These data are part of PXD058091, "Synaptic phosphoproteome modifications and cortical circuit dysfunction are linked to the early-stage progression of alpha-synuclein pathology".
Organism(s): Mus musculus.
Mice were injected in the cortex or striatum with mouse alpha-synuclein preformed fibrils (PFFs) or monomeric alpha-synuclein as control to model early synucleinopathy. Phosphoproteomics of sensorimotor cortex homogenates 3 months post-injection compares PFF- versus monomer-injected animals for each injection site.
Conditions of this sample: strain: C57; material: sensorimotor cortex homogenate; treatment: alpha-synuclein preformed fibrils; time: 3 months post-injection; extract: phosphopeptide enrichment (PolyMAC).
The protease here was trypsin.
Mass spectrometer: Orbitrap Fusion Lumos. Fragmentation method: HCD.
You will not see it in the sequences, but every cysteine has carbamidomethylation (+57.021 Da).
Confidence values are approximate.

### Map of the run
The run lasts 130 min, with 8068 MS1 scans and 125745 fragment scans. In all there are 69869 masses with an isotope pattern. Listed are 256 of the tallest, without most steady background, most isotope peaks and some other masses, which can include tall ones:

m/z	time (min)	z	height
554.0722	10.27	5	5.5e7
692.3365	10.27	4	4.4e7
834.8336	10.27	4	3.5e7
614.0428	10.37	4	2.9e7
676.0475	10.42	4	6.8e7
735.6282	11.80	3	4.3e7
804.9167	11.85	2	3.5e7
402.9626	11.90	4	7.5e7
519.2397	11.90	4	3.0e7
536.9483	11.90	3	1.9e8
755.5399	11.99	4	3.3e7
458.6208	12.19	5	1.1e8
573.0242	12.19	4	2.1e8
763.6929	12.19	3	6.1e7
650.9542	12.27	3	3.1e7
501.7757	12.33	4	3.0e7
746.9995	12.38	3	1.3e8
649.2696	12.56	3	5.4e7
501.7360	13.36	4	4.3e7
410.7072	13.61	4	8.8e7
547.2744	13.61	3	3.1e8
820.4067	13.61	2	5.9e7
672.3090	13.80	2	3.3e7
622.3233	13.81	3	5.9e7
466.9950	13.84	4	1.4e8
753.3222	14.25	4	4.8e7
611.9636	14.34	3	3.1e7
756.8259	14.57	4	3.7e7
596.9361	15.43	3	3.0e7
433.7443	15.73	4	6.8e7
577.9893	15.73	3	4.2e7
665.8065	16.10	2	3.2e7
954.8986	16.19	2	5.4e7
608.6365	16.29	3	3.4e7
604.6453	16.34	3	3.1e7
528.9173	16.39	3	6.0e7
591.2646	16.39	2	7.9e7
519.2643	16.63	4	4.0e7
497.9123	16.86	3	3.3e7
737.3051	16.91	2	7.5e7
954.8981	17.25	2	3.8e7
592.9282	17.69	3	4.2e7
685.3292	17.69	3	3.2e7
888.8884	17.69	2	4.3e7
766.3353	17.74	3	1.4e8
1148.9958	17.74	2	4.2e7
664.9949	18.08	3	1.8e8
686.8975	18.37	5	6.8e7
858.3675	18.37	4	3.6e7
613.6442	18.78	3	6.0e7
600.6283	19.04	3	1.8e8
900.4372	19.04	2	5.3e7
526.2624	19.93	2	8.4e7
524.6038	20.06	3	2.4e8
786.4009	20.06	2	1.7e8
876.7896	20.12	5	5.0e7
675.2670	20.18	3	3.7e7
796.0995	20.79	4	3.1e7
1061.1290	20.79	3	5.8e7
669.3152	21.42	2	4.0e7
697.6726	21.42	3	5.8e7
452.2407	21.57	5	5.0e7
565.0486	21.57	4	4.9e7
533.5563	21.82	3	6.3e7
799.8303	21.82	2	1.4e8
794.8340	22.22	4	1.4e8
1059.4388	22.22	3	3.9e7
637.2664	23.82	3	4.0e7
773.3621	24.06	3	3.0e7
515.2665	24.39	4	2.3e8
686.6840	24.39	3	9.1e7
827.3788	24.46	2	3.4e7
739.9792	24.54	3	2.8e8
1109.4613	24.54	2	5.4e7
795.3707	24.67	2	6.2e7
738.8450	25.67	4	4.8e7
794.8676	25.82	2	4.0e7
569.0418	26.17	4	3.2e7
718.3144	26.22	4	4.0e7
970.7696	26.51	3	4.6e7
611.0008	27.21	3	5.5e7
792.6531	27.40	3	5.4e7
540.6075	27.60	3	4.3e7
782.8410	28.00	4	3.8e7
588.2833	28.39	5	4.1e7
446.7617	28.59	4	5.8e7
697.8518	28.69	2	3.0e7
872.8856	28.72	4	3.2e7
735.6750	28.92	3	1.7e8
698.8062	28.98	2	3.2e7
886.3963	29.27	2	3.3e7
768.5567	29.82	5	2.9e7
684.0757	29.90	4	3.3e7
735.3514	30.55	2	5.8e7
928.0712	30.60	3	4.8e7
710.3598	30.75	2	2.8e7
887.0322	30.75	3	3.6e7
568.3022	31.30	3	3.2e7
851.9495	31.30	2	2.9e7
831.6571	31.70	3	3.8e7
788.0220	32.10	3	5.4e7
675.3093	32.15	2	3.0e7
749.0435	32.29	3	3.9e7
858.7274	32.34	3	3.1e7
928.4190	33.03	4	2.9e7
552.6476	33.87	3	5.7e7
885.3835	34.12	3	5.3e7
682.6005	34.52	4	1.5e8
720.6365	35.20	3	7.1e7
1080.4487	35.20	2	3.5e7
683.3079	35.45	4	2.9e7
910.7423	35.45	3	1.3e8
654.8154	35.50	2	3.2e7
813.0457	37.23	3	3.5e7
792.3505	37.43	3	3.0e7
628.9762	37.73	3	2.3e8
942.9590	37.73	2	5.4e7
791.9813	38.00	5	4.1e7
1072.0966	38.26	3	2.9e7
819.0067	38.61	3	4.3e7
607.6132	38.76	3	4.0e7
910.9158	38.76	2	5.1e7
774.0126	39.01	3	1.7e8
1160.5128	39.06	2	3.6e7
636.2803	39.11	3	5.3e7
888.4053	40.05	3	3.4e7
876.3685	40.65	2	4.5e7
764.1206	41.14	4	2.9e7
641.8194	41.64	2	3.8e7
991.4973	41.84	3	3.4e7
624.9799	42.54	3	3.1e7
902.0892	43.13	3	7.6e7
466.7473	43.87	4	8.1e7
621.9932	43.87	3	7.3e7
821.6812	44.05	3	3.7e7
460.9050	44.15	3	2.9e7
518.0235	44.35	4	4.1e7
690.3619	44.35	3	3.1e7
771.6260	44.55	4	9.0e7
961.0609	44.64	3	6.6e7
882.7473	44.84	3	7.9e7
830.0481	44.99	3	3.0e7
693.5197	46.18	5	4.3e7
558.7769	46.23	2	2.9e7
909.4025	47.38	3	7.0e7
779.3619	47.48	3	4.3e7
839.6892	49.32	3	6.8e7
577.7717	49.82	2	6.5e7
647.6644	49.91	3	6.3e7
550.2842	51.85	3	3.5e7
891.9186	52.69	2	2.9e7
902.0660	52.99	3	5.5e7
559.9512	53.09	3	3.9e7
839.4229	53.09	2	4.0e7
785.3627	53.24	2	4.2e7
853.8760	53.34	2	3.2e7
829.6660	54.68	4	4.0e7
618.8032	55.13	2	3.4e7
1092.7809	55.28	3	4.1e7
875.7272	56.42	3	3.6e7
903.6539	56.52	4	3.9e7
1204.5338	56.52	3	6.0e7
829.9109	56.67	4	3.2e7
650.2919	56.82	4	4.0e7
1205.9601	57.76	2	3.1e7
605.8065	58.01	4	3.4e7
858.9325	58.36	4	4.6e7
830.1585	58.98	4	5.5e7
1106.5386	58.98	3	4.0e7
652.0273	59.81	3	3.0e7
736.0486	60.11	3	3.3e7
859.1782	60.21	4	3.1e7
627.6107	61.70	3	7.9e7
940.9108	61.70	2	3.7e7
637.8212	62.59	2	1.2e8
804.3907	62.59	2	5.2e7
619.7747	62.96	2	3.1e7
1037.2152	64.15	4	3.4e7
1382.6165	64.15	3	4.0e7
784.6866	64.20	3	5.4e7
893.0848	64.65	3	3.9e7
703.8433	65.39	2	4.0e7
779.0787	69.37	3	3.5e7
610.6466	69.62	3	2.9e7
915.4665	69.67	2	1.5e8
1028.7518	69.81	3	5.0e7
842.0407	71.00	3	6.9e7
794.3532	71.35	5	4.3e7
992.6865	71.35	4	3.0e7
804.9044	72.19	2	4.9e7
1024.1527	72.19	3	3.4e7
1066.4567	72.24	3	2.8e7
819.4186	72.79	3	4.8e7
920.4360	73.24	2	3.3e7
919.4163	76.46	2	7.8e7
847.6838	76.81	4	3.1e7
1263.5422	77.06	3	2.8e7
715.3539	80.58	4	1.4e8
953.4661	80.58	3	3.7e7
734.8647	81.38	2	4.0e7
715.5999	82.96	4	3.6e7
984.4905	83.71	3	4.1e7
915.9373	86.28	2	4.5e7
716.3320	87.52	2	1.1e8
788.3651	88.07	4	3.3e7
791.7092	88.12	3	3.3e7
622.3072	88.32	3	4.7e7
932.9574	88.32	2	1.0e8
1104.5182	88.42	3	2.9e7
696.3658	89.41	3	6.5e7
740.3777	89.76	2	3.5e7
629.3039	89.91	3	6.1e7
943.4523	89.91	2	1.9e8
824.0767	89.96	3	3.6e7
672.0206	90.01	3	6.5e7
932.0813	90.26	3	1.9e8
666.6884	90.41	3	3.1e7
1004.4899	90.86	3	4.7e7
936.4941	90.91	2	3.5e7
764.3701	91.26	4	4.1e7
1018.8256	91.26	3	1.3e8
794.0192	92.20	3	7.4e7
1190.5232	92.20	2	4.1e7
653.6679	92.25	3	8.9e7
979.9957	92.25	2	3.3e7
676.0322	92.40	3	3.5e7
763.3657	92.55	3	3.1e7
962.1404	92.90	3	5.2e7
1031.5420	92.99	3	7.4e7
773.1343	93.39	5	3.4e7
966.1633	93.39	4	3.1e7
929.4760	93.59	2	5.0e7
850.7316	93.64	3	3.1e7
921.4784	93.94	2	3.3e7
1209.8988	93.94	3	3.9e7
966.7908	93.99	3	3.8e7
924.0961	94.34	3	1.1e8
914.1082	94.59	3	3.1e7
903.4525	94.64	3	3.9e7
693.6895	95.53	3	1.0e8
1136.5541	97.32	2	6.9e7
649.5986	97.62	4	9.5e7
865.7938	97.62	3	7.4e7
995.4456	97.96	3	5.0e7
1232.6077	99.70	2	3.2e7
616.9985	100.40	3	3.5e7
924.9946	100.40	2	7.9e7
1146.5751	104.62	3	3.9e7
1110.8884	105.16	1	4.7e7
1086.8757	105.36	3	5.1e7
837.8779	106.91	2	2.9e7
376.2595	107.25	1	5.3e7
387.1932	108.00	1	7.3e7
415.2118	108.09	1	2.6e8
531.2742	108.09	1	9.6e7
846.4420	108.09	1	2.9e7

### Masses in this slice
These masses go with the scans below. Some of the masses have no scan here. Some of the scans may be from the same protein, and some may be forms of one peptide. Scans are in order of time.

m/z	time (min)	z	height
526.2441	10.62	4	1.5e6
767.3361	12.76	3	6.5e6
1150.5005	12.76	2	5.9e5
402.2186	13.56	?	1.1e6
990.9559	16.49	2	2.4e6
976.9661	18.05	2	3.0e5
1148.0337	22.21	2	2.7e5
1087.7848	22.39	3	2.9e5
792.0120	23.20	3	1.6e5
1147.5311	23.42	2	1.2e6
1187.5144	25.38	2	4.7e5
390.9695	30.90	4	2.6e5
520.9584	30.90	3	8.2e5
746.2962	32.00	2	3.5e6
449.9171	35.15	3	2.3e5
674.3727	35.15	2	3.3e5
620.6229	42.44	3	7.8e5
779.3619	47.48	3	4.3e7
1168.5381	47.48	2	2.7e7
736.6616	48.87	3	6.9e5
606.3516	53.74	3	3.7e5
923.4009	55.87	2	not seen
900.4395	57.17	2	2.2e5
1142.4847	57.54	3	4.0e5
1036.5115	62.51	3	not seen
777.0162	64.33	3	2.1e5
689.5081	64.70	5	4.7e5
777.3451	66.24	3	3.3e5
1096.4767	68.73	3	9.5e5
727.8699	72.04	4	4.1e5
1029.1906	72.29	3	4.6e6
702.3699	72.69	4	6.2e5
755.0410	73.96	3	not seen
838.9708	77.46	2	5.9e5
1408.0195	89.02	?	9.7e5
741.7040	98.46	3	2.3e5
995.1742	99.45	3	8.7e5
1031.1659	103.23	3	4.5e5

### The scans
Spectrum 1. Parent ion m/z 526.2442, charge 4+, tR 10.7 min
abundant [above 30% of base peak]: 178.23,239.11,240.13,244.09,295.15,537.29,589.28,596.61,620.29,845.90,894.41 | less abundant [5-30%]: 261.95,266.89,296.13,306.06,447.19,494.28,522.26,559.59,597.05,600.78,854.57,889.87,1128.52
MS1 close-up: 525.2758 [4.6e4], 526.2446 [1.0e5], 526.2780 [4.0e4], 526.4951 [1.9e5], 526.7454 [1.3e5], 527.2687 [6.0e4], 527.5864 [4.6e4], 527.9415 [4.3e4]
Rank 1: AGDAPSEEKKGEGDAAPSEEK - toss-up, 60%
From: Neuromodulin (Gap43, P06837), if the peptide is right
Matched peaks: 589.28 = y5, 596.61 = y17+++, 295.15 = y5++, 244.09 = b3, 894.41 = y17++, 845.90 = y16++, 620.29 = y18+++, 240.13 = internal AAP, 600.78 = y12-NH3++

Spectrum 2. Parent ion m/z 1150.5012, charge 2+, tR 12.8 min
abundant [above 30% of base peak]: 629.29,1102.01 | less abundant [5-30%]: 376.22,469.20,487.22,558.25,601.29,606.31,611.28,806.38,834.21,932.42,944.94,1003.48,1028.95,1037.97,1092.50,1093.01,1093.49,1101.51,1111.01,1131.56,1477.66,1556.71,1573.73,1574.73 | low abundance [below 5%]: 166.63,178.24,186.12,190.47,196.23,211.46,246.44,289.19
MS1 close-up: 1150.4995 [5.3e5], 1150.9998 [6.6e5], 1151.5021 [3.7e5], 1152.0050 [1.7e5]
Rank 1: KGEGDAAPSEEKAGS(+79.97)AETESAAK - very likely, 95%
From: Neuromodulin (Gap43, P06837)
Matched peaks: 629.29 = b7, 1101.51 = precursor-H3PO4++, 1574.73 = y16-H3PO4 13C, 1573.73 = y16-H3PO4, 487.22 = b5, 606.31 = y6, 932.42 = y10-H3PO4, 558.25 = b6, 376.22 = y4, 601.29 = a7, 1003.48 = y11-H3PO4, 469.20 = b5-H2O, 611.28 = b7-H2O, 1131.56 = y12-H3PO4, 806.38 = y8, 289.19 = y3, 186.12 = b2

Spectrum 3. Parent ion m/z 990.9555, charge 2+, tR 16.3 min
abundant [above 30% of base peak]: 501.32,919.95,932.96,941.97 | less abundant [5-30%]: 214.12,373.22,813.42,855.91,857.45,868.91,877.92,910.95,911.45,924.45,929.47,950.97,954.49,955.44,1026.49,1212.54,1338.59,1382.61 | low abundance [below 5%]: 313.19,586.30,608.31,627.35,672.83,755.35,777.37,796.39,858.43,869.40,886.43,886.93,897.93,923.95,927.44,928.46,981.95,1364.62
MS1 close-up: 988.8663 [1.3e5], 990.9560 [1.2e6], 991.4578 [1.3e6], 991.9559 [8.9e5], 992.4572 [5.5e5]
Rank 1: VNVPEESRN(+0.98)GET(+79.97)SPRTK - toss-up, 55%
From: Gamma-adducin (Add3, Q9QYB5), if the peptide is right
Matched peaks: 941.97 = precursor-H3PO4++, 501.32 = y4, 1026.49 = b9, 1382.61 = b13-H3PO4, 214.12 = b2, 911.45 = b8, 857.45 = y8-H3PO4, 868.91 = b16-H3PO4++, 1212.54 = b11, 955.44 = y8, 672.83 = y12-H3PO4++, 755.35 = b7, 608.31 = y11-H3PO4++, 981.95 = precursor-H2O++, 313.19 = b3

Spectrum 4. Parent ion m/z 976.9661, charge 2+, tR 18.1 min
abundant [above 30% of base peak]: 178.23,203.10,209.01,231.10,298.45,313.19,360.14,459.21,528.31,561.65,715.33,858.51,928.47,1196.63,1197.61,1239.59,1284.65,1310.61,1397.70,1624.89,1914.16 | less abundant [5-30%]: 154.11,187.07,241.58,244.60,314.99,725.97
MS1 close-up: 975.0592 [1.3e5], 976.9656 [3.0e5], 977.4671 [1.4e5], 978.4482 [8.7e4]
Rank 1: TEEVLSPDGS(+79.97)PSKSPSKK - toss-up, 60%; alternatively TEEVLSPDGSPSKSPS(+79.97)KK - long shot, 15%; alternatively TEEVLSPDGSPSKS(+79.97)PSKK - long shot, 10%
From: Gamma-adducin (Add3, Q9QYB5)
Matched peaks for the first candidate: 360.14 = b3, 231.10 = b2, 1196.63 = y12-H3PO4, 203.10 = a2, 528.31 = y5-H2O, 313.19 = internal PSK, 858.51 = y8, 459.21 = b4

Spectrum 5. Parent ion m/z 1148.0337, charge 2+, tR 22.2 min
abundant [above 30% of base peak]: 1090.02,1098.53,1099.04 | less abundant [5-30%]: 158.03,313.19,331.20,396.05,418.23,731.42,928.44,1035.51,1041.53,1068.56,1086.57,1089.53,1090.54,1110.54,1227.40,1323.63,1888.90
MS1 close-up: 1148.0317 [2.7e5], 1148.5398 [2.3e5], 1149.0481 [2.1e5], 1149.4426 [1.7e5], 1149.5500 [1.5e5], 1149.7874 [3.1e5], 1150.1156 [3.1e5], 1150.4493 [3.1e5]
Rank 1: SPERTEEVLS(+79.97)PDGSPSKSPSK at M+1 - toss-up, 40%; alternatively SPERTEEVLSPDGS(+79.97)PSKSPSK at M+1 - long shot, 30%; alternatively SPERTEEVLSPDGSPS(+79.97)KSPSK at M+1 - long shot, 10%; alternatively SPERTEEVLSPDGSPSKS(+79.97)PSK at M+1 - long shot, 5%
From: Gamma-adducin (Add3, Q9QYB5)
Matched peaks for the first candidate: 1099.04 = precursor-H3PO4++ 13C, 1098.53 = precursor-H3PO4++, 418.23 = y4, 1110.54 = b10-H3PO4, 1041.53 = b9, 331.20 = y3, 928.44 = b8, 313.19 = y3-H2O

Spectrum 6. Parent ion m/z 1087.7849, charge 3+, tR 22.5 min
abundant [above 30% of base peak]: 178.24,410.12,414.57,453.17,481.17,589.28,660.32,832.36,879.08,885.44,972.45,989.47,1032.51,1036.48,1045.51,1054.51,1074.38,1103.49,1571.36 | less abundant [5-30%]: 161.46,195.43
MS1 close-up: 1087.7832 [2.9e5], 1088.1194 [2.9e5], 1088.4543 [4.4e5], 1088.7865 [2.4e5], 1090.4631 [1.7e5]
Rank 1: EGDGS(+79.97)ATTDAAPATS(+79.97)PKAEEPSKAGDAPSEEK - long shot, 25%; alternatively EGDGSAT(+79.97)TDAAPATS(+79.97)PKAEEPSKAGDAPSEEK - long shot, 15%; alternatively EGDGSATT(+79.97)DAAPATS(+79.97)PKAEEPSKAGDAPSEEK - long shot, 10%
From: Neuromodulin (Gap43, P06837), if the peptide is right
Matched peaks for the first candidate: 660.32 = y6, 589.28 = y5, 1103.49 = y21++, 1054.51 = y21-H3PO4++, 832.36 = y8, 885.44 = y17++

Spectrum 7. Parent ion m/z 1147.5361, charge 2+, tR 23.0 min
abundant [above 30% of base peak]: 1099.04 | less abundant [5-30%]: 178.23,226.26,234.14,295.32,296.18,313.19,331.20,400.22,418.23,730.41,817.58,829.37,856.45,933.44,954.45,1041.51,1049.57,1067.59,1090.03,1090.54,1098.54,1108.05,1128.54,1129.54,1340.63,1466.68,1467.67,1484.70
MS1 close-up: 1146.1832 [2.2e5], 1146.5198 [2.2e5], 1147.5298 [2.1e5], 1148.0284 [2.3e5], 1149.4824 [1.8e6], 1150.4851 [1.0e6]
Rank 1: SPERTEEVLSPDGS(+79.97)PSKSPSK - likely, 80%; alternatively SPERTEEVLSPDGSPSKS(+79.97)PSK - long shot, 5%
From: Gamma-adducin (Add3, Q9QYB5)
Matched peaks for the first candidate: 1098.54 = precursor-H3PO4++, 1340.63 = b12, 1041.51 = b9, 1129.54 = b10 13C, 730.41 = y7, 331.20 = y3, 418.23 = y4, 1128.54 = b10, 829.37 = b7, 400.22 = y4-H2O, 1467.67 = b14-H3PO4 13C, 856.45 = y9-H3PO4, 933.44 = b18-H3PO4++, 1466.68 = b14-H3PO4, 313.19 = y3-H2O, 954.45 = y9, 234.14 = y2

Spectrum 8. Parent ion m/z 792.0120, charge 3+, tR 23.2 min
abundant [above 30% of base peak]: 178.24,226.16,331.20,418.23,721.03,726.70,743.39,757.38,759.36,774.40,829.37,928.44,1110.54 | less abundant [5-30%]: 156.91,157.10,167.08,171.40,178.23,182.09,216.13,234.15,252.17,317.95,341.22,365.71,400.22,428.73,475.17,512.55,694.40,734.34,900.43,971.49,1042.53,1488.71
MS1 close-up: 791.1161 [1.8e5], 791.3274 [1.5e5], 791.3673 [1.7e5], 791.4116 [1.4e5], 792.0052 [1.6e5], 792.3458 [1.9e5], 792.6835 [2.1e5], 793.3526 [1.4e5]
Rank 1: SPERTEEVLS(+79.97)PDGS(+79.97)PSKSPSK - likely, 80%; alternatively SPERTEEVLS(+79.97)PDGSPS(+79.97)KSPSK - long shot, 5%
From: Gamma-adducin (Add3, Q9QYB5)
Matched peaks for the first candidate: 829.37 = b7, 928.44 = b8, 1110.54 = b10-H3PO4, 759.36 = precursor-H3PO4+++, 331.20 = y3, 418.23 = y4, 428.73 = y9-H3PO4++, 157.10 = a2, 971.49 = y10-H3PO4, 365.71 = y7++, 400.22 = y4-H2O, 234.15 = y2, 167.08 = b2-H2O

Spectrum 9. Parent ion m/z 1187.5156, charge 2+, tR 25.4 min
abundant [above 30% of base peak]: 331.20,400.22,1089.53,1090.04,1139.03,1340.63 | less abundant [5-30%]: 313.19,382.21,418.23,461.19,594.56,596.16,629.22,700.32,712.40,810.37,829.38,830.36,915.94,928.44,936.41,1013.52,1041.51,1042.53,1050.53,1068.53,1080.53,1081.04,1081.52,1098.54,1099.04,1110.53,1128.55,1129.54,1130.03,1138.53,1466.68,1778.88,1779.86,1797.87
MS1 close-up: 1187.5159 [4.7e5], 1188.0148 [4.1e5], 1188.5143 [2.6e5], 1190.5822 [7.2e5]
Rank 1: SPERTEEVLSPDGS(+79.97)PSKS(+79.97)PSK - toss-up, 50%; alternatively SPERTEEVLSPDGS(+79.97)PS(+79.97)KSPSK - long shot, 35%
From: Gamma-adducin (Add3, Q9QYB5)
Matched peaks for the first candidate: 400.22 = y4-H3PO4, 1139.03 = precursor-H3PO4++ 13C, 1340.63 = b12, 331.20 = y3, 1041.51 = b9, 1138.53 = precursor-H3PO4++, 1128.55 = b10, 1466.68 = b14-H3PO4, 313.19 = y3-H2O, 829.38 = b7, 1110.53 = b10-H2O, 928.44 = b8, 810.37 = y7, 712.40 = y7-H3PO4, 936.41 = y9-H3PO4, 1013.52 = a9, 1778.88 = b17-H3PO4, 700.32 = b6

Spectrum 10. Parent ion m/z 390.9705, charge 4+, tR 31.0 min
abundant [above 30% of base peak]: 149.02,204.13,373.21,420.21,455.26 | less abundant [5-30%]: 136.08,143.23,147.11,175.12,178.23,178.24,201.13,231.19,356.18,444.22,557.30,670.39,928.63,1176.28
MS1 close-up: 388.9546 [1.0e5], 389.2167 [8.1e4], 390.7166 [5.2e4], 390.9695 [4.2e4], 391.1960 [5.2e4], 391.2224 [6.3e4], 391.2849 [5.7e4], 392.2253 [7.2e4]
Rank 1: GRTELLKETISEGK - very likely, 90%
From: Myelin-oligodendrocyte glycoprotein (Mog, Q61885)
Matched peaks: 420.21 = y4, 204.13 = y2, 455.26 = b8-H2O++, 670.39 = b6, 147.11 = y1, 444.22 = b4, 557.30 = b5

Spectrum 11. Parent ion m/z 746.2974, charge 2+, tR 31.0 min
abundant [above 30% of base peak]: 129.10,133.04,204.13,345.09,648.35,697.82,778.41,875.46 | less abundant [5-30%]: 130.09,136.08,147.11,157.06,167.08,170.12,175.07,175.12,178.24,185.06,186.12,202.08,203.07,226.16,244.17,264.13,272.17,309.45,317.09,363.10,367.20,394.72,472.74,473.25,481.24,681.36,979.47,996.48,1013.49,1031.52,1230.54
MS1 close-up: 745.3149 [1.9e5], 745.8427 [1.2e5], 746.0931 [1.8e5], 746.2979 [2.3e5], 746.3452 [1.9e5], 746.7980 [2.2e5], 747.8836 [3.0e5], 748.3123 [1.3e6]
Rank 1: DSCSS(+79.97)PPSLNYGK - near certain, 98%
From: Protein Shroom2 (Shroom2, A2ALU4)
Matched peaks: 875.46 = y8, 129.10 = y1-H2O, 133.04 = C(cam) immonium, 778.41 = y7, 345.09 = b3-H2O, 204.13 = y2, 367.20 = y3, 681.36 = y6, 481.24 = y4, 136.08 = Y immonium, 186.12 = y2-H2O, 130.09 = y1-NH3, 147.11 = y1, 1031.52 = y10-H3PO4, 363.10 = b3, 473.25 = y9-H3PO4++ 13C, 203.07 = b2, 472.74 = y9-H3PO4++, 175.07 = a2, 185.06 = b2-H2O

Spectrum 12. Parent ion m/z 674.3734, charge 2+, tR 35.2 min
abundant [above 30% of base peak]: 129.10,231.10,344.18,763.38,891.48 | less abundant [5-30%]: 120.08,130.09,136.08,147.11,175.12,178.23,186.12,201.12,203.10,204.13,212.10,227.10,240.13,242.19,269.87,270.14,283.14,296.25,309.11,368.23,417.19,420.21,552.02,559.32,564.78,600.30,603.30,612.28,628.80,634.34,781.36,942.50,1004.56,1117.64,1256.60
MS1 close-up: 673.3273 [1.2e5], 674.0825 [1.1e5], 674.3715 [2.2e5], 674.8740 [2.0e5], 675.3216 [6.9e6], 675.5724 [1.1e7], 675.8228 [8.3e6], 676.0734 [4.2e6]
Compared with scan 10, this peptide measures about 213.12 Da lighter. Recurring here: that scan's y1, y2 and y4. Moved by the same mass: that scan's b4 to 231.10 (b2 here), b5 to 344.18 (b3 here).
Rank 1: TELLKETISEGK - near certain, 99%
From: Myelin-oligodendrocyte glycoprotein (Mog, Q61885)
Matched peaks: 129.10 = y1-H2O, 231.10 = b2, 891.48 = y8, 763.38 = y7, 344.18 = b3, 147.11 = y1, 1004.56 = y9, 204.13 = y2, 203.10 = a2, 1117.64 = y10, 634.34 = y6, 420.21 = y4, 186.12 = y2-H2O, 242.19 = internal LK, 201.12 = internal IS, 130.09 = y1-NH3, 559.32 = y10++

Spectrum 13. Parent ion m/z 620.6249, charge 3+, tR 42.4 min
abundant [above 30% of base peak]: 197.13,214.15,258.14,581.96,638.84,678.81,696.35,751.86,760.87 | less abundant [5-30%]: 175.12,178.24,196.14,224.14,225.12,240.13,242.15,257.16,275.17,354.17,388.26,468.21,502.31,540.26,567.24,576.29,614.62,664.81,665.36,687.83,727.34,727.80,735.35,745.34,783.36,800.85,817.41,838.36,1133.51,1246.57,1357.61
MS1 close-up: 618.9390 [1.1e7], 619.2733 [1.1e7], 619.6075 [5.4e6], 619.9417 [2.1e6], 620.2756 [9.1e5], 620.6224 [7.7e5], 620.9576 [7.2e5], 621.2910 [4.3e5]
Rank 1: QLEDGRTLS(+79.97)DYNIQK - very likely, 95%
From: Ubiquitin-ribosomal protein eS31 fusion protein (Rps27a, P62983) (or a close relative)
Matched peaks: 760.87 = y13-H3PO4++, 678.81 = y11-H2O++, 696.35 = y12-H3PO4++, 258.14 = y2-NH3, 214.15 = a2, 638.84 = y11-H3PO4++, 614.62 = precursor-H2O+++, 275.17 = y2, 665.36 = y5, 257.16 = y2-H2O, 225.12 = b2-NH3, 687.83 = y11++, 727.80 = b12-H2O++, 388.26 = y3, 1357.61 = y11-NH3, 800.85 = y13-H2O++, 224.14 = b2-H2O, 817.41 = y14-H3PO4++, 468.21 = b4-H2O, 783.36 = b7-NH3, 242.15 = b2, 745.34 = y12++, 354.17 = b3-NH3, 502.31 = y4

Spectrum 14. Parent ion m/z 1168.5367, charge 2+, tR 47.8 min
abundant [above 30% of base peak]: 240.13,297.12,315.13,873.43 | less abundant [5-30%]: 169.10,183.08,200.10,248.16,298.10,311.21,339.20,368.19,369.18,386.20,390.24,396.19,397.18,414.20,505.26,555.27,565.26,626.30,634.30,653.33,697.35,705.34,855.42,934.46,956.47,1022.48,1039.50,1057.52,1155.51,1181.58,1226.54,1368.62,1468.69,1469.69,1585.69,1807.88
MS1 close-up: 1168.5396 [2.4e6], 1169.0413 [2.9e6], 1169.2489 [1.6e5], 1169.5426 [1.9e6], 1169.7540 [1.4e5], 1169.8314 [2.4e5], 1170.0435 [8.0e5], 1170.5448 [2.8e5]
Rank 1: QADVPAAVTDAAATT(+79.97)PAAEDAATK - very likely, 95%
From: Neuromodulin (Gap43, P06837)
Matched peaks: 873.43 = y9, 315.13 = b3, 240.13 = internal PAA, 297.12 = b3-H2O, 956.47 = y10-H3PO4, 339.20 = internal VPAA, 396.19 = b4-H2O, 369.18 = internal PAAE, 414.20 = b4, 200.10 = b2, 298.10 = b3-NH3, 705.34 = y7, 390.24 = y4, 169.10 = internal PA, 1226.54 = y12, 855.42 = y9-H2O, 1039.50 = b11, 397.18 = b4-NH3, 386.20 = a4, 634.30 = y6, 653.33 = b7, 505.26 = y5, 1057.52 = y11-H3PO4, 565.26 = b6-NH3, 1022.48 = b11-NH3, 183.08 = b2-NH3, 1181.58 = b13, 248.16 = y2

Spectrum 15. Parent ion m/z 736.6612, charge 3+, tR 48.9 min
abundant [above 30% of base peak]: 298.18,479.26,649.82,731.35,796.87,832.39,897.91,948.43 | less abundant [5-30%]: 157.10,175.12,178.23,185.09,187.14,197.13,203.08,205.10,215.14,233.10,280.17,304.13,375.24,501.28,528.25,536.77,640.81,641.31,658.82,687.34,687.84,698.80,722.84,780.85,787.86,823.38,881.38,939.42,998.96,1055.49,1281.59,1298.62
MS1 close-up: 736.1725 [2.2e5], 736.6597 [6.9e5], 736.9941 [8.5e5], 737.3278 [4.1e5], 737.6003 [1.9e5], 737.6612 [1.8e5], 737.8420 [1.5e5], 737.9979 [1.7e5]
Rank 1: LTTMAMYPEDHYRGS(+79.97)LSR - very likely, 90%; alternatively LTTMAMYPEDHYRGSLS(+79.97)R - long shot, 10%
From: Isoform 2 of Mitochondrial Rho GTPase 1 (Rhot1, Q8BG51-2) (or a close relative)
Matched peaks for the first candidate: 832.39 = y14-H3PO4++, 649.82 = y11-H3PO4++, 731.35 = y12-H3PO4++, 948.43 = y16-H3PO4++, 796.87 = y13-H3PO4++, 479.26 = y8-H3PO4++, 897.91 = y15-H3PO4++, 298.18 = b3-H2O, 998.96 = y17-H3PO4++, 698.80 = y11++, 197.13 = b2-H2O, 187.14 = a2, 205.10 = internal TM-CO, 175.12 = y1, 304.13 = internal TMA, 215.14 = b2, 1298.62 = y11-H3PO4, 881.38 = y14++, 233.10 = internal TM, 536.77 = y9-H3PO4++, 528.25 = y8++, 1055.49 = y8, 203.08 = internal MA, 501.28 = y5-H3PO4, 375.24 = y3

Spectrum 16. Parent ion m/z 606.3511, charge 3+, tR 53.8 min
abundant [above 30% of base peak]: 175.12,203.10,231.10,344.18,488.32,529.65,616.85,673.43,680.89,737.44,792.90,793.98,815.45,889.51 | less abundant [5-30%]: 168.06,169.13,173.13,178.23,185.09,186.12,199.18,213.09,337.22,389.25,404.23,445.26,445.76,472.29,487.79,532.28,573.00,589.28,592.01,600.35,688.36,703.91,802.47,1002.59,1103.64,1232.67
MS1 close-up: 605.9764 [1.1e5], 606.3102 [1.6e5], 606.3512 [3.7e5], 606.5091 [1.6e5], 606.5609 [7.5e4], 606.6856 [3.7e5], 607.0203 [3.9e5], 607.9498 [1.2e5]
Compared with scan 12, the neutral mass is about 469.30 Da heavier. The peaks in common include that scan's b2 and b3. Moved by the same mass, divided by the ion's charge: that scan's y2 to 673.43 (y6 here), y4 to 889.51 (y8 here), y6 to 1103.64 (y10 here), y7 to 1232.67 (y11 here), y10++ to 793.98 (y14++ here).
Rank 1: TELLKETISEGKVTLR - near certain, 99%
From: Myelin-oligodendrocyte glycoprotein (Mog, Q61885)
Matched peaks: 231.10 = b2, 889.51 = y8, 680.89 = y12++, 203.10 = a2, 737.44 = y13++, 673.43 = y6, 488.32 = y4, 616.85 = y11++, 793.98 = y14++, 529.65 = y14+++, 344.18 = b3, 175.12 = y1, 815.45 = b7, 802.47 = y7, 1103.64 = y10, 445.26 = y8++, 1002.59 = y9, 1232.67 = y11, 389.25 = y3, 186.12 = y3-H2O++, 600.35 = precursor-H2O+++, 337.22 = y6++, 213.09 = b2-H2O

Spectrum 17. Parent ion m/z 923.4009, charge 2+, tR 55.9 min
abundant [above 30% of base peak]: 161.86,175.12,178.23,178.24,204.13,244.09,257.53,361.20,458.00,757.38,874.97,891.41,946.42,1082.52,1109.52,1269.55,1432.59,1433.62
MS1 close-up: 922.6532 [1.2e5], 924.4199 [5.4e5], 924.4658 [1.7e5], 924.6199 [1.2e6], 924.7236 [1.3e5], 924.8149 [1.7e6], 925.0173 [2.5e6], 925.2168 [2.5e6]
Rank 1: GDAAVYCYQAEAGEWR - very likely, 90%
From: Kelch repeat and BTB domain-containing protein 11 (Kbtbd11, Q8BNW9)
Matched peaks: 1432.59 = y11, 1109.52 = y9, 1269.55 = y10, 244.09 = b3, 175.12 = y1, 361.20 = y2

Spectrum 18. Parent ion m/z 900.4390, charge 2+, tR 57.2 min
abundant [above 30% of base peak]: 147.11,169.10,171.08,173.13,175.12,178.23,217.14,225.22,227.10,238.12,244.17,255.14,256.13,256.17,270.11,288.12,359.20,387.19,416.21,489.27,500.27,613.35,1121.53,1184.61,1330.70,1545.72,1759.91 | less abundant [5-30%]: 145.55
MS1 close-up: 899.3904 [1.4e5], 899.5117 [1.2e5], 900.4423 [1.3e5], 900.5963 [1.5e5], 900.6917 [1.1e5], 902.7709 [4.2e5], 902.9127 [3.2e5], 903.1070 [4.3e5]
Rank 1: GTEVIIIT(+79.97)TDTSPSGTK - toss-up, 40%; alternatively GTEVIIITTDTS(+79.97)PSGTK - long shot, 35%; alternatively GTEVIIITT(+79.97)DTSPSGTK - long shot, 10%
From: Ankyrin repeat domain 34A (Ankrd34a, B2RW11)
Matched peaks for the first candidate: 489.27 = y5, 387.19 = b4, 613.35 = b6, 270.11 = b3-H2O, 288.12 = b3, 500.27 = b5, 147.11 = y1

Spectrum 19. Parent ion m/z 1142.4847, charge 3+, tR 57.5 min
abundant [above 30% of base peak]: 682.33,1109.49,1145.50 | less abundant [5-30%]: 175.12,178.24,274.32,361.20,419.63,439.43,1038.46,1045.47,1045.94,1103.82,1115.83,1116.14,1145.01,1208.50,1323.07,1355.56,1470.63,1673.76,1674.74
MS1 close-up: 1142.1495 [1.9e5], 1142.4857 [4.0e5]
Rank 1: SGSRPQS(+79.97)PSGDAESRGDAAVYCYQAEAGEWR at M+1 - toss-up, 50%
From: Kelch repeat and BTB domain-containing protein 11 (Kbtbd11, Q8BNW9), if the peptide is right
Matched peaks: 1145.50 = y20++ 13C, 682.33 = b7-H3PO4, 1145.01 = y20++, 1038.46 = b11-H3PO4, 1323.07 = y24++, 361.20 = y2, 175.12 = y1

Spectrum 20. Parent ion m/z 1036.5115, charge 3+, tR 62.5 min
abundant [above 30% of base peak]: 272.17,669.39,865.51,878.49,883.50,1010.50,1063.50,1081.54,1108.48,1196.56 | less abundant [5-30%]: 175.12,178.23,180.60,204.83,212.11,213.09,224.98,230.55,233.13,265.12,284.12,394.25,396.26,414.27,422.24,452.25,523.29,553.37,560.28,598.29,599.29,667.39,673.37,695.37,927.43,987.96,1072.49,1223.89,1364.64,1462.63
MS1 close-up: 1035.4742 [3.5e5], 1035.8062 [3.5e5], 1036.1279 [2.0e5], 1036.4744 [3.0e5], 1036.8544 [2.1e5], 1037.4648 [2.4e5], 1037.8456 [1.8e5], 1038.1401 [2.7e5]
Rank 1: KATLPSAPVPGPGLETAGPADAPSGAVSGGGS(+79.97)PR at M+1 - toss-up, 50%; alternatively KATLPSAPVPGPGLETAGPADAPSGAVS(+79.97)GGGSPR at M+1 - toss-up, 40%
From: D site-binding protein (Dbp, Q60925)
Matched peaks for the first candidate: 1010.50 = y12-H3PO4, 865.51 = b9, 272.17 = y2, 1108.48 = y12, 1081.54 = y13-H3PO4, 1196.56 = y14-H3PO4, 669.39 = b7, 599.29 = y7-H3PO4, 1462.63 = y16, 452.25 = internal PSAPV, 414.27 = b4, 284.12 = internal PAD, 175.12 = y1, 422.24 = internal PGPGL, 396.26 = b4-H2O

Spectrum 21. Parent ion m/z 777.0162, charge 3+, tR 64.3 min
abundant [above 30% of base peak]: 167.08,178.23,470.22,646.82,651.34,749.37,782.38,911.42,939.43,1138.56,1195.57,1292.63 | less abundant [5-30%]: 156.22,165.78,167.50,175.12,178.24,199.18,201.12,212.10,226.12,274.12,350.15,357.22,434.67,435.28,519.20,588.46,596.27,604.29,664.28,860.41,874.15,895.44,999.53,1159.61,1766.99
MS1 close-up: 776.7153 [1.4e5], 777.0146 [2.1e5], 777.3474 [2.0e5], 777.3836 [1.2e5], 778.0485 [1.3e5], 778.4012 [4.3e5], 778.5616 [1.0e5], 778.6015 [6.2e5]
Rank 1: RKDS(+79.97)NGPSDPGGGIEMSEFIR - toss-up, 55%; alternatively RKDSNGPS(+79.97)DPGGGIEMSEFIR - long shot, 30%
From: Pecanex-like protein 1 (Pcnx1, Q9QYC1)
Matched peaks for the first candidate: 911.42 = y7, 1195.57 = y11, 939.43 = b9-H3PO4, 1292.63 = y12, 470.22 = b9-H3PO4++, 651.34 = y5, 1138.56 = y10, 782.38 = y6, 646.82 = y12++, 175.12 = y1, 519.20 = b9++, 435.28 = y3, 212.10 = internal PGG

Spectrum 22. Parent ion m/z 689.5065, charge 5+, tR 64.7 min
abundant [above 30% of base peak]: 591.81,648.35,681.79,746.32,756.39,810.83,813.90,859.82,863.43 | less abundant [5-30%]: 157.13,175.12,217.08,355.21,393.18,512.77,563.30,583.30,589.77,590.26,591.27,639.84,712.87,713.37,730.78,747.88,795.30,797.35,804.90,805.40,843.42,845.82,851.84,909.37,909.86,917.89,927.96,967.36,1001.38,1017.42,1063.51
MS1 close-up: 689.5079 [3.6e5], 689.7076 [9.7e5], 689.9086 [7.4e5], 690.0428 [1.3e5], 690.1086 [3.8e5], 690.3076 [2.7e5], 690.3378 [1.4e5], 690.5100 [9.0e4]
Rank 1: ALQQHQHGYDS(+79.97)DEEVDSELGTWEHQLRR - very likely, 90%; alternatively ALQQHQHGY(+79.97)DSDEEVDSELGTWEHQLRR - long shot, 5%
From: SURP and G-patch domain-containing protein 1 (Sugp1, Q8CH02)
Matched peaks for the first candidate: 813.90 = y13++, 591.81 = y9++, 756.39 = y12++, 648.35 = y10++, 810.83 = b14-H3PO4++, 681.79 = b12-H3PO4++, 859.82 = b14++, 746.32 = b13-H3PO4++, 863.43 = y14++, 713.37 = y11++ 13C, 712.87 = y11++, 795.30 = b13++, 805.40 = y13-H2O++ 13C, 804.90 = y13-H2O++, 175.12 = y1, 563.30 = y8++, 730.78 = b12++, 927.96 = y15++, 843.42 = b7, 589.77 = b10++, 917.89 = b16-H3PO4++, 355.21 = y5++, 583.30 = y9-NH3++, 512.77 = y7++, 157.13 = a2, 639.84 = y10-NH3++, 1063.51 = b9, 217.08 = internal SE, 1001.38 = b17-H2O++

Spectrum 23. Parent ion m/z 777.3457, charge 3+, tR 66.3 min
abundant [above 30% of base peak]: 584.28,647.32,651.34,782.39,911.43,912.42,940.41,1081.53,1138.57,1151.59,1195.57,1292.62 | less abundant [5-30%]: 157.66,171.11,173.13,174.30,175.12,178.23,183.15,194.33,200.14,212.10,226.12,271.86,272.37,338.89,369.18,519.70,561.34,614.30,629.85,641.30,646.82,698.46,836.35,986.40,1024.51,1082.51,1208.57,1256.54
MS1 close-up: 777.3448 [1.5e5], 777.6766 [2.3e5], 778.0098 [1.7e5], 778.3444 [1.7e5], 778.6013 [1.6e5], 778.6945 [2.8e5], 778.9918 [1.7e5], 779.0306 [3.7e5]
Rank 1: RKDSN(+0.98)GPS(+79.97)DPGGGIEMSEFIR - very likely, 85%
From: Pecanex-like protein 1 (Pcnx1, Q9QYC1)
Matched peaks: 911.43 = y7, 940.41 = b9-H3PO4, 1292.62 = y12, 1195.57 = y11, 1081.53 = y9, 584.28 = b5-H2O, 1138.57 = y10, 651.34 = y5, 782.39 = y6, 647.32 = y12++ 13C, 646.82 = y12++, 519.70 = b9++, 175.12 = y1, 1024.51 = y8, 641.30 = b6-H2O, 212.10 = internal PGG, 836.35 = y15++, 171.11 = internal GI

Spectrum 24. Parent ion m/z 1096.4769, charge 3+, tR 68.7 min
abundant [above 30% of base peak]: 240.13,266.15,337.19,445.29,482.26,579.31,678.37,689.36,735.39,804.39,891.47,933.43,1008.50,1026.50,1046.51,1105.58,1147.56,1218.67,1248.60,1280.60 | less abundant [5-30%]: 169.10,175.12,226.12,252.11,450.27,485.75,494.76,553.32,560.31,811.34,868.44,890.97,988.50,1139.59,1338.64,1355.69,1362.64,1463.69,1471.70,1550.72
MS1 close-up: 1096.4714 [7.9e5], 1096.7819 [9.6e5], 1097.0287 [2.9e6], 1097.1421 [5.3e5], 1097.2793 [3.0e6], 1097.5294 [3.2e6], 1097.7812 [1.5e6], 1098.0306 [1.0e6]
Rank 1: ALQQHQHGY(+79.97)DSDEEVDSELGTWEHQLR - long shot, 35%; alternatively ALQQHQHGYDS(+79.97)DEEVDSELGTWEHQLR - long shot, 20%
From: SURP and G-patch domain-containing protein 1 (Sugp1, Q8CH02), if the peptide is right
Matched peaks for the first candidate: 1026.50 = y8, 1008.50 = y8-H2O, 1139.59 = y9, 175.12 = y1, 553.32 = y4, 1355.69 = y11, 1338.64 = y11-NH3, 868.44 = y6

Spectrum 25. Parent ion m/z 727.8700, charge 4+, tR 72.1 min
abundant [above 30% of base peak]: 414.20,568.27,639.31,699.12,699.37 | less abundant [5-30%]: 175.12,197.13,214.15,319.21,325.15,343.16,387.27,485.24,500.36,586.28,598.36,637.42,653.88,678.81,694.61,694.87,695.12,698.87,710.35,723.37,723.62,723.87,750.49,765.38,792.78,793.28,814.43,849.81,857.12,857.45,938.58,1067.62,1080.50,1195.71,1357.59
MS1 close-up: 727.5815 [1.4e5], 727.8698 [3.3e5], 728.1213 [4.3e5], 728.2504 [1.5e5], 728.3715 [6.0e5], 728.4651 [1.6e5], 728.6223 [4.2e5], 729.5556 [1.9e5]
Rank 1: QLEDGRTLSDY(+79.97)NIQKESTLHLVLR - toss-up, 40%; alternatively QLEDGRTLS(+79.97)DYNIQKESTLHLVLR - long shot, 35%; alternatively QLEDGRT(+79.97)LSDYNIQKESTLHLVLR - long shot, 15%
From: Ubiquitin-ribosomal protein eS31 fusion protein (Rps27a, P62983) (or a close relative)
Matched peaks for the first candidate: 637.42 = y5, 1067.62 = y9, 500.36 = y4, 938.58 = y8, 723.62 = precursor-NH3++++, 653.88 = y11-NH3++, 723.87 = precursor-NH3++++ 13C, 598.36 = y10++, 319.21 = y5++, 175.12 = y1, 214.15 = a2, 1195.71 = y10, 387.27 = y3, 750.49 = y6, 723.37 = precursor-H2O++++

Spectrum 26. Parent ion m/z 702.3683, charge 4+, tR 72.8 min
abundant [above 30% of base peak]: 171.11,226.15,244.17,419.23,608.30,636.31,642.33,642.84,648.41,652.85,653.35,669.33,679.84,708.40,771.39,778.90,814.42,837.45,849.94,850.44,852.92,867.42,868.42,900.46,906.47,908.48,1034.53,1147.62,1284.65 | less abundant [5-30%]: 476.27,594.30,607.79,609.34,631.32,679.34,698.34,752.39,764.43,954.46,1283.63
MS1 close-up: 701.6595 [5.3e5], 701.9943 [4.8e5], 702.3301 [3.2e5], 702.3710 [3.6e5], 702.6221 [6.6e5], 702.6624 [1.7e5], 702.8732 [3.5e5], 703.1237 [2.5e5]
Rank 1: GSPKPAAVEAVTAAGSQHIQTLTDEVTK - very likely, 90%
From: Methionine--tRNA ligase, cytoplasmic (Mars1, Q68FL6)
Matched peaks: 814.42 = y15++, 900.46 = y17++, 908.48 = b10, 778.90 = y14++, 850.44 = y16++ 13C, 837.45 = b9, 849.94 = y16++, 419.23 = b9++, 708.40 = b8, 1034.53 = y9, 906.47 = y8, 1147.62 = y10, 609.34 = b7, 476.27 = y4

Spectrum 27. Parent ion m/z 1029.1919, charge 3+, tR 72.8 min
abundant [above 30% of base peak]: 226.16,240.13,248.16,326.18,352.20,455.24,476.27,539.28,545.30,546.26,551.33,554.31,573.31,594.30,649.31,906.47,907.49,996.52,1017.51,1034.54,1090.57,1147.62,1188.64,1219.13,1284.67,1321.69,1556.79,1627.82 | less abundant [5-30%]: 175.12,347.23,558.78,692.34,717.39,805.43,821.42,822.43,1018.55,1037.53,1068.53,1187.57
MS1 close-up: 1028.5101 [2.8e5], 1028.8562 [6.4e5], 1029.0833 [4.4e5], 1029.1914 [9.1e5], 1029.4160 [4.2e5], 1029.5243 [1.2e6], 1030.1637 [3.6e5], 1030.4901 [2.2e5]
Compared with scan 26, the neutral mass is about 279.11 Da heavier. Shared peaks include that scan's y4, y8, y9 and y10. Shifted by that mass, divided by the ion's charge: scan 26's b9++ to 558.78 (b11++ here), b10 to 1187.57 (b12 here).
Rank 1: AKGS(+79.97)PKPAAVEAVTAAGSQHIQTLTDEVTK - near certain, 99%
From: Methionine--tRNA ligase, cytoplasmic (Mars1, Q68FL6)
Matched peaks: 248.16 = y2, 1034.54 = y9, 551.33 = b6-H3PO4, 476.27 = y4, 1147.62 = y10, 594.30 = b12++, 996.52 = precursor-H3PO4+++, 1284.67 = y11, 326.18 = b4-H3PO4, 240.13 = b3-NH3, 906.47 = y8, 1090.57 = y21-H2O++, 539.28 = internal PAAVEA, 1556.79 = y14, 226.16 = internal PK, 649.31 = b6, 1219.13 = y24++, 1017.51 = y9-NH3, 1627.82 = y15, 545.30 = b12-H3PO4++, 805.43 = y7, 692.34 = y6, 1187.57 = b12, 347.23 = y3, 558.78 = b11++

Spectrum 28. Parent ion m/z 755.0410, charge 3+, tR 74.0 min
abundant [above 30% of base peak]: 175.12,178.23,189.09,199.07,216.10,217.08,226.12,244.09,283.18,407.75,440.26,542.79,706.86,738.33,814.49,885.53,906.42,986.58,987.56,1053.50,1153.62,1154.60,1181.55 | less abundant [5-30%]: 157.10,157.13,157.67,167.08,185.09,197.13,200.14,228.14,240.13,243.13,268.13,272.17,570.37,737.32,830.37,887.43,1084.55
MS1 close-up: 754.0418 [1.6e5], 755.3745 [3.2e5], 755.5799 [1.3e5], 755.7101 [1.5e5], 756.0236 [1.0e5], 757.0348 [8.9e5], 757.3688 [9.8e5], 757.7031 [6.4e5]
Rank 1: ENS(+79.97)PSVSPTANITAPFGLKPR - toss-up, 40%; alternatively ENSPSVS(+79.97)PTANITAPFGLKPR - long shot, 25%; alternatively ENSPS(+79.97)VSPTANITAPFGLKPR - long shot, 20%
From: Leucine-rich repeat and calponin homology domain-containing protein 1 (Lrch1, P62046)
Matched peaks for the first candidate: 814.49 = y7, 216.10 = a2, 986.58 = y9, 175.12 = y1, 407.75 = y7++, 885.53 = y8, 244.09 = b2, 272.17 = y2, 570.37 = y5

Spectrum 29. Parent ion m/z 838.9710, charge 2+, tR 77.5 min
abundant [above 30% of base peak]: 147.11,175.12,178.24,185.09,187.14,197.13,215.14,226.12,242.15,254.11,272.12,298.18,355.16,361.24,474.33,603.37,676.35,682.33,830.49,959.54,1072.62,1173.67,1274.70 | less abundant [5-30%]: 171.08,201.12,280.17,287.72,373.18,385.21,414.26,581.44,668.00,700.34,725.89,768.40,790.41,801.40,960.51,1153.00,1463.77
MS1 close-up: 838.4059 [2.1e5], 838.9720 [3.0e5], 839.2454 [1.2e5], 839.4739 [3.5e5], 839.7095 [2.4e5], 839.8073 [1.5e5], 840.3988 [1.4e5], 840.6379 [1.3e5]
Rank 1: LTTSTTIENIEITIK - near certain, 99%
From: Gamma-adducin (Add3, Q9QYB5)
Matched peaks: 959.54 = y8, 1173.67 = y10, 197.13 = b2-H2O, 187.14 = a2, 298.18 = b3-H2O, 1072.62 = y9, 361.24 = y3, 147.11 = y1, 215.14 = b2, 603.37 = y5, 474.33 = y4, 1274.70 = y11, 830.49 = y7, 385.21 = b4-H2O

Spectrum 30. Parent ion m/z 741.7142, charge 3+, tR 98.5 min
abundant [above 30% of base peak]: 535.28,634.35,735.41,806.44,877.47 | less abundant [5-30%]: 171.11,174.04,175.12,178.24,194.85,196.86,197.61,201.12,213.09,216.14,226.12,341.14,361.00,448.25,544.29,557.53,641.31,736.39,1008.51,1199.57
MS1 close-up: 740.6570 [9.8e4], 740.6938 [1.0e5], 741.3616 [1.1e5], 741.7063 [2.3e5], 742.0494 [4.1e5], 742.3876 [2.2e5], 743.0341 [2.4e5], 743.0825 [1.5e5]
Rank 1: GLVSTLQSATEQMAATVSSSVR - very likely, 90%
From: Enhancer of mRNA-decapping protein 4 (Edc4, Q3UJB9)
Matched peaks: 535.28 = y5, 806.44 = y8, 735.41 = y7, 877.47 = y9, 634.35 = y6, 448.25 = y4, 171.11 = b2, 1008.51 = y10, 201.12 = internal TV, 175.12 = y1

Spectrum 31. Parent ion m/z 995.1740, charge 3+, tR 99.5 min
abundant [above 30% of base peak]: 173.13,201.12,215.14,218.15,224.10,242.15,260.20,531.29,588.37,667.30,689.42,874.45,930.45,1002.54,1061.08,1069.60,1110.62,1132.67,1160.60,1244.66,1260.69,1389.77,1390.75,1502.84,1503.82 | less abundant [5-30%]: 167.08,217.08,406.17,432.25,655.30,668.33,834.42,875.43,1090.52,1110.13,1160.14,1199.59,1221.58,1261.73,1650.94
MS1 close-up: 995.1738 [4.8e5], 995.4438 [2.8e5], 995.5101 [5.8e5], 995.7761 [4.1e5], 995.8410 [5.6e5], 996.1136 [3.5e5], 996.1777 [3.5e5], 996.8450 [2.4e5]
Rank 1: AGS(+79.97)PGSEVVTLQQFLEESNKLTSIQLK - likely, 65%; alternatively AGSPGS(+79.97)EVVTLQQFLEESNKLTSIQLK - long shot, 20%
From: Girdin (Ccdc88a, Q5SNZ0)
Matched peaks for the first candidate: 1260.69 = y11, 1502.84 = y13, 689.42 = y6, 667.30 = b8-H3PO4, 1389.77 = y12, 588.37 = y5, 260.20 = y2, 1110.13 = y19++

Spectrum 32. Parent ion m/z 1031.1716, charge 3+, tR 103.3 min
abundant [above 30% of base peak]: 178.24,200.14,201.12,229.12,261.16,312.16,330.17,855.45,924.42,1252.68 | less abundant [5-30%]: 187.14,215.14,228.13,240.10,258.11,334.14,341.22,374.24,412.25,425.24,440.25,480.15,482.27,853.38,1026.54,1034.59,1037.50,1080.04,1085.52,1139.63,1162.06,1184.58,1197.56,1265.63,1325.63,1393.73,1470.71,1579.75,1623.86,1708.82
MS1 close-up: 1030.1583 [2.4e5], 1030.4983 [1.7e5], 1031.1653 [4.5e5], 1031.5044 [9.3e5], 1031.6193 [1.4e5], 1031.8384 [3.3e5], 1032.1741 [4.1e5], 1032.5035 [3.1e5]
Rank 1: DLTLEQAYSYTVENAKDIIACGFDINK - very likely, 90%
From: Tryptophan--tRNA ligase, cytoplasmic (Wars1, P32921)
Matched peaks: 201.12 = a2, 312.16 = b3-H2O, 229.12 = b2, 330.17 = b3, 261.16 = y2, 924.42 = y8, 200.14 = internal AK, 187.14 = internal LT-CO, 240.10 = internal EQ-H2O, 228.13 = internal IN, 215.14 = internal LT, 853.38 = y7, 1037.50 = y9, 425.24 = b4-H2O, 374.24 = y3, 1393.73 = y12, 258.11 = internal EQ, 1265.63 = y11, 480.15 = internal CGFD

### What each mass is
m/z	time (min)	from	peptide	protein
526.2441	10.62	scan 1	AGDAPSEEKKGEGDAAPSEEK (uncertain)	Gap43, if the peptide is right
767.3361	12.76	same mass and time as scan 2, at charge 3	KGEGDAAPSEEKAGS(+79.97)AETESAAK	Gap43
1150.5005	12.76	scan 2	KGEGDAAPSEEKAGS(+79.97)AETESAAK	Gap43
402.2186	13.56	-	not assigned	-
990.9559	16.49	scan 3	VNVPEESRN(+0.98)GET(+79.97)SPRTK (uncertain)	Add3, if the peptide is right
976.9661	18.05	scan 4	TEEVLSPDGS(+79.97)PSKSPSKK (site uncertain)	Add3
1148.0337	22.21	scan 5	SPERTEEVLS(+79.97)PDGSPSKSPSK at M+1 (site uncertain)	Add3
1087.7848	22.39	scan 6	EGDGS(+79.97)ATTDAAPATS(+79.97)PKAEEPSKAGDAPSEEK (only a guess)	Gap43, if the peptide is right
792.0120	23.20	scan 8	SPERTEEVLS(+79.97)PDGS(+79.97)PSKSPSK (site uncertain)	Add3
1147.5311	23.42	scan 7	SPERTEEVLSPDGS(+79.97)PSKSPSK (site uncertain)	Add3
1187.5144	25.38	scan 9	SPERTEEVLSPDGS(+79.97)PSKS(+79.97)PSK (site uncertain)	Add3
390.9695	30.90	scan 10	GRTELLKETISEGK	Mog
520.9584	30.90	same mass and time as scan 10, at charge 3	GRTELLKETISEGK	Mog
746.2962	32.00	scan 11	DSCSS(+79.97)PPSLNYGK	Shroom2
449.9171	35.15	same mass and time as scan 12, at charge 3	TELLKETISEGK	Mog
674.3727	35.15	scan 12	TELLKETISEGK	Mog
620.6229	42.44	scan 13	QLEDGRTLS(+79.97)DYNIQK	Rps27a (or a close relative)
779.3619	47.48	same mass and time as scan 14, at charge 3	QADVPAAVTDAAATT(+79.97)PAAEDAATK	Gap43
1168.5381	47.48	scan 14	QADVPAAVTDAAATT(+79.97)PAAEDAATK	Gap43
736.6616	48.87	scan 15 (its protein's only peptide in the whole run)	LTTMAMYPEDHYRGS(+79.97)LSR (site uncertain)	Rhot1 (or a close relative) (rests on one peptide)
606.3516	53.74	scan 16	TELLKETISEGKVTLR	Mog
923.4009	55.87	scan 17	GDAAVYCYQAEAGEWR	Kbtbd11
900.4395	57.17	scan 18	GTEVIIIT(+79.97)TDTSPSGTK (site uncertain)	Ankrd34a
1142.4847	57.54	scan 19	SGSRPQS(+79.97)PSGDAESRGDAAVYCYQAEAGEWR at M+1 (uncertain)	Kbtbd11, if the peptide is right
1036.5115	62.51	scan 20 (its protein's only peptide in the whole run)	KATLPSAPVPGPGLETAGPADAPSGAVSGGGS(+79.97)PR at M+1 (site uncertain)	Dbp (rests on one peptide)
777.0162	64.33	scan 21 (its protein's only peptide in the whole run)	RKDS(+79.97)NGPSDPGGGIEMSEFIR (site uncertain)	Pcnx1 (rests on one peptide)
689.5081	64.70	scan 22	ALQQHQHGYDS(+79.97)DEEVDSELGTWEHQLRR (site uncertain)	Sugp1
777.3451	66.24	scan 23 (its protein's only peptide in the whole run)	RKDSN(+0.98)GPS(+79.97)DPGGGIEMSEFIR	Pcnx1 (rests on one peptide)
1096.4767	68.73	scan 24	ALQQHQHGY(+79.97)DSDEEVDSELGTWEHQLR (only a guess)	Sugp1, if the peptide is right
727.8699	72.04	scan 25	QLEDGRTLSDY(+79.97)NIQKESTLHLVLR (site uncertain)	Rps27a (or a close relative)
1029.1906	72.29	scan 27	AKGS(+79.97)PKPAAVEAVTAAGSQHIQTLTDEVTK	Mars1
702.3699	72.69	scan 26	GSPKPAAVEAVTAAGSQHIQTLTDEVTK	Mars1
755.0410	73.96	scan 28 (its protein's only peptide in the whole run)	ENS(+79.97)PSVSPTANITAPFGLKPR (site uncertain)	Lrch1 (rests on one peptide)
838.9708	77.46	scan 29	LTTSTTIENIEITIK	Add3
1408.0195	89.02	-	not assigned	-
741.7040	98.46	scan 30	GLVSTLQSATEQMAATVSSSVR	Edc4
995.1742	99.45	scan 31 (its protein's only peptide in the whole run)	AGS(+79.97)PGSEVVTLQQFLEESNKLTSIQLK (site uncertain)	Ccdc88a (rests on one peptide)
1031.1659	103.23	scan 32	DLTLEQAYSYTVENAKDIIACGFDINK	Wars1

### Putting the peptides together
- Scans 2 and 14: 2 peptides of Neuromodulin (Gap43, P06837). These scans cover residues 114-136 and 158-181 of its 227 residues. Scans 1 and 6 may belong here too.
- Scans 4, 5, 7, 8, 9 and 29: 3 peptides of Gamma-adducin (Add3, Q9QYB5). These scans cover residues 649-685 of its 706 residues. Scan 3 may belong here too.
- Scans 10, 12 and 16: 3 peptides of Myelin-oligodendrocyte glycoprotein (Mog, Q61885). These scans cover residues 95-112 of its 246 residues.
- Scans 13 and 25: 2 peptides of Ubiquitin-ribosomal protein eS31 fusion protein (Rps27a, P62983). These scans cover residues 49-72 of its 156 residues. Each could also come from a close relative.
- Scans 26 and 27: 2 peptides of Methionine--tRNA ligase, cytoplasmic (Mars1, Q68FL6). These scans cover residues 824-853 of its 902 residues.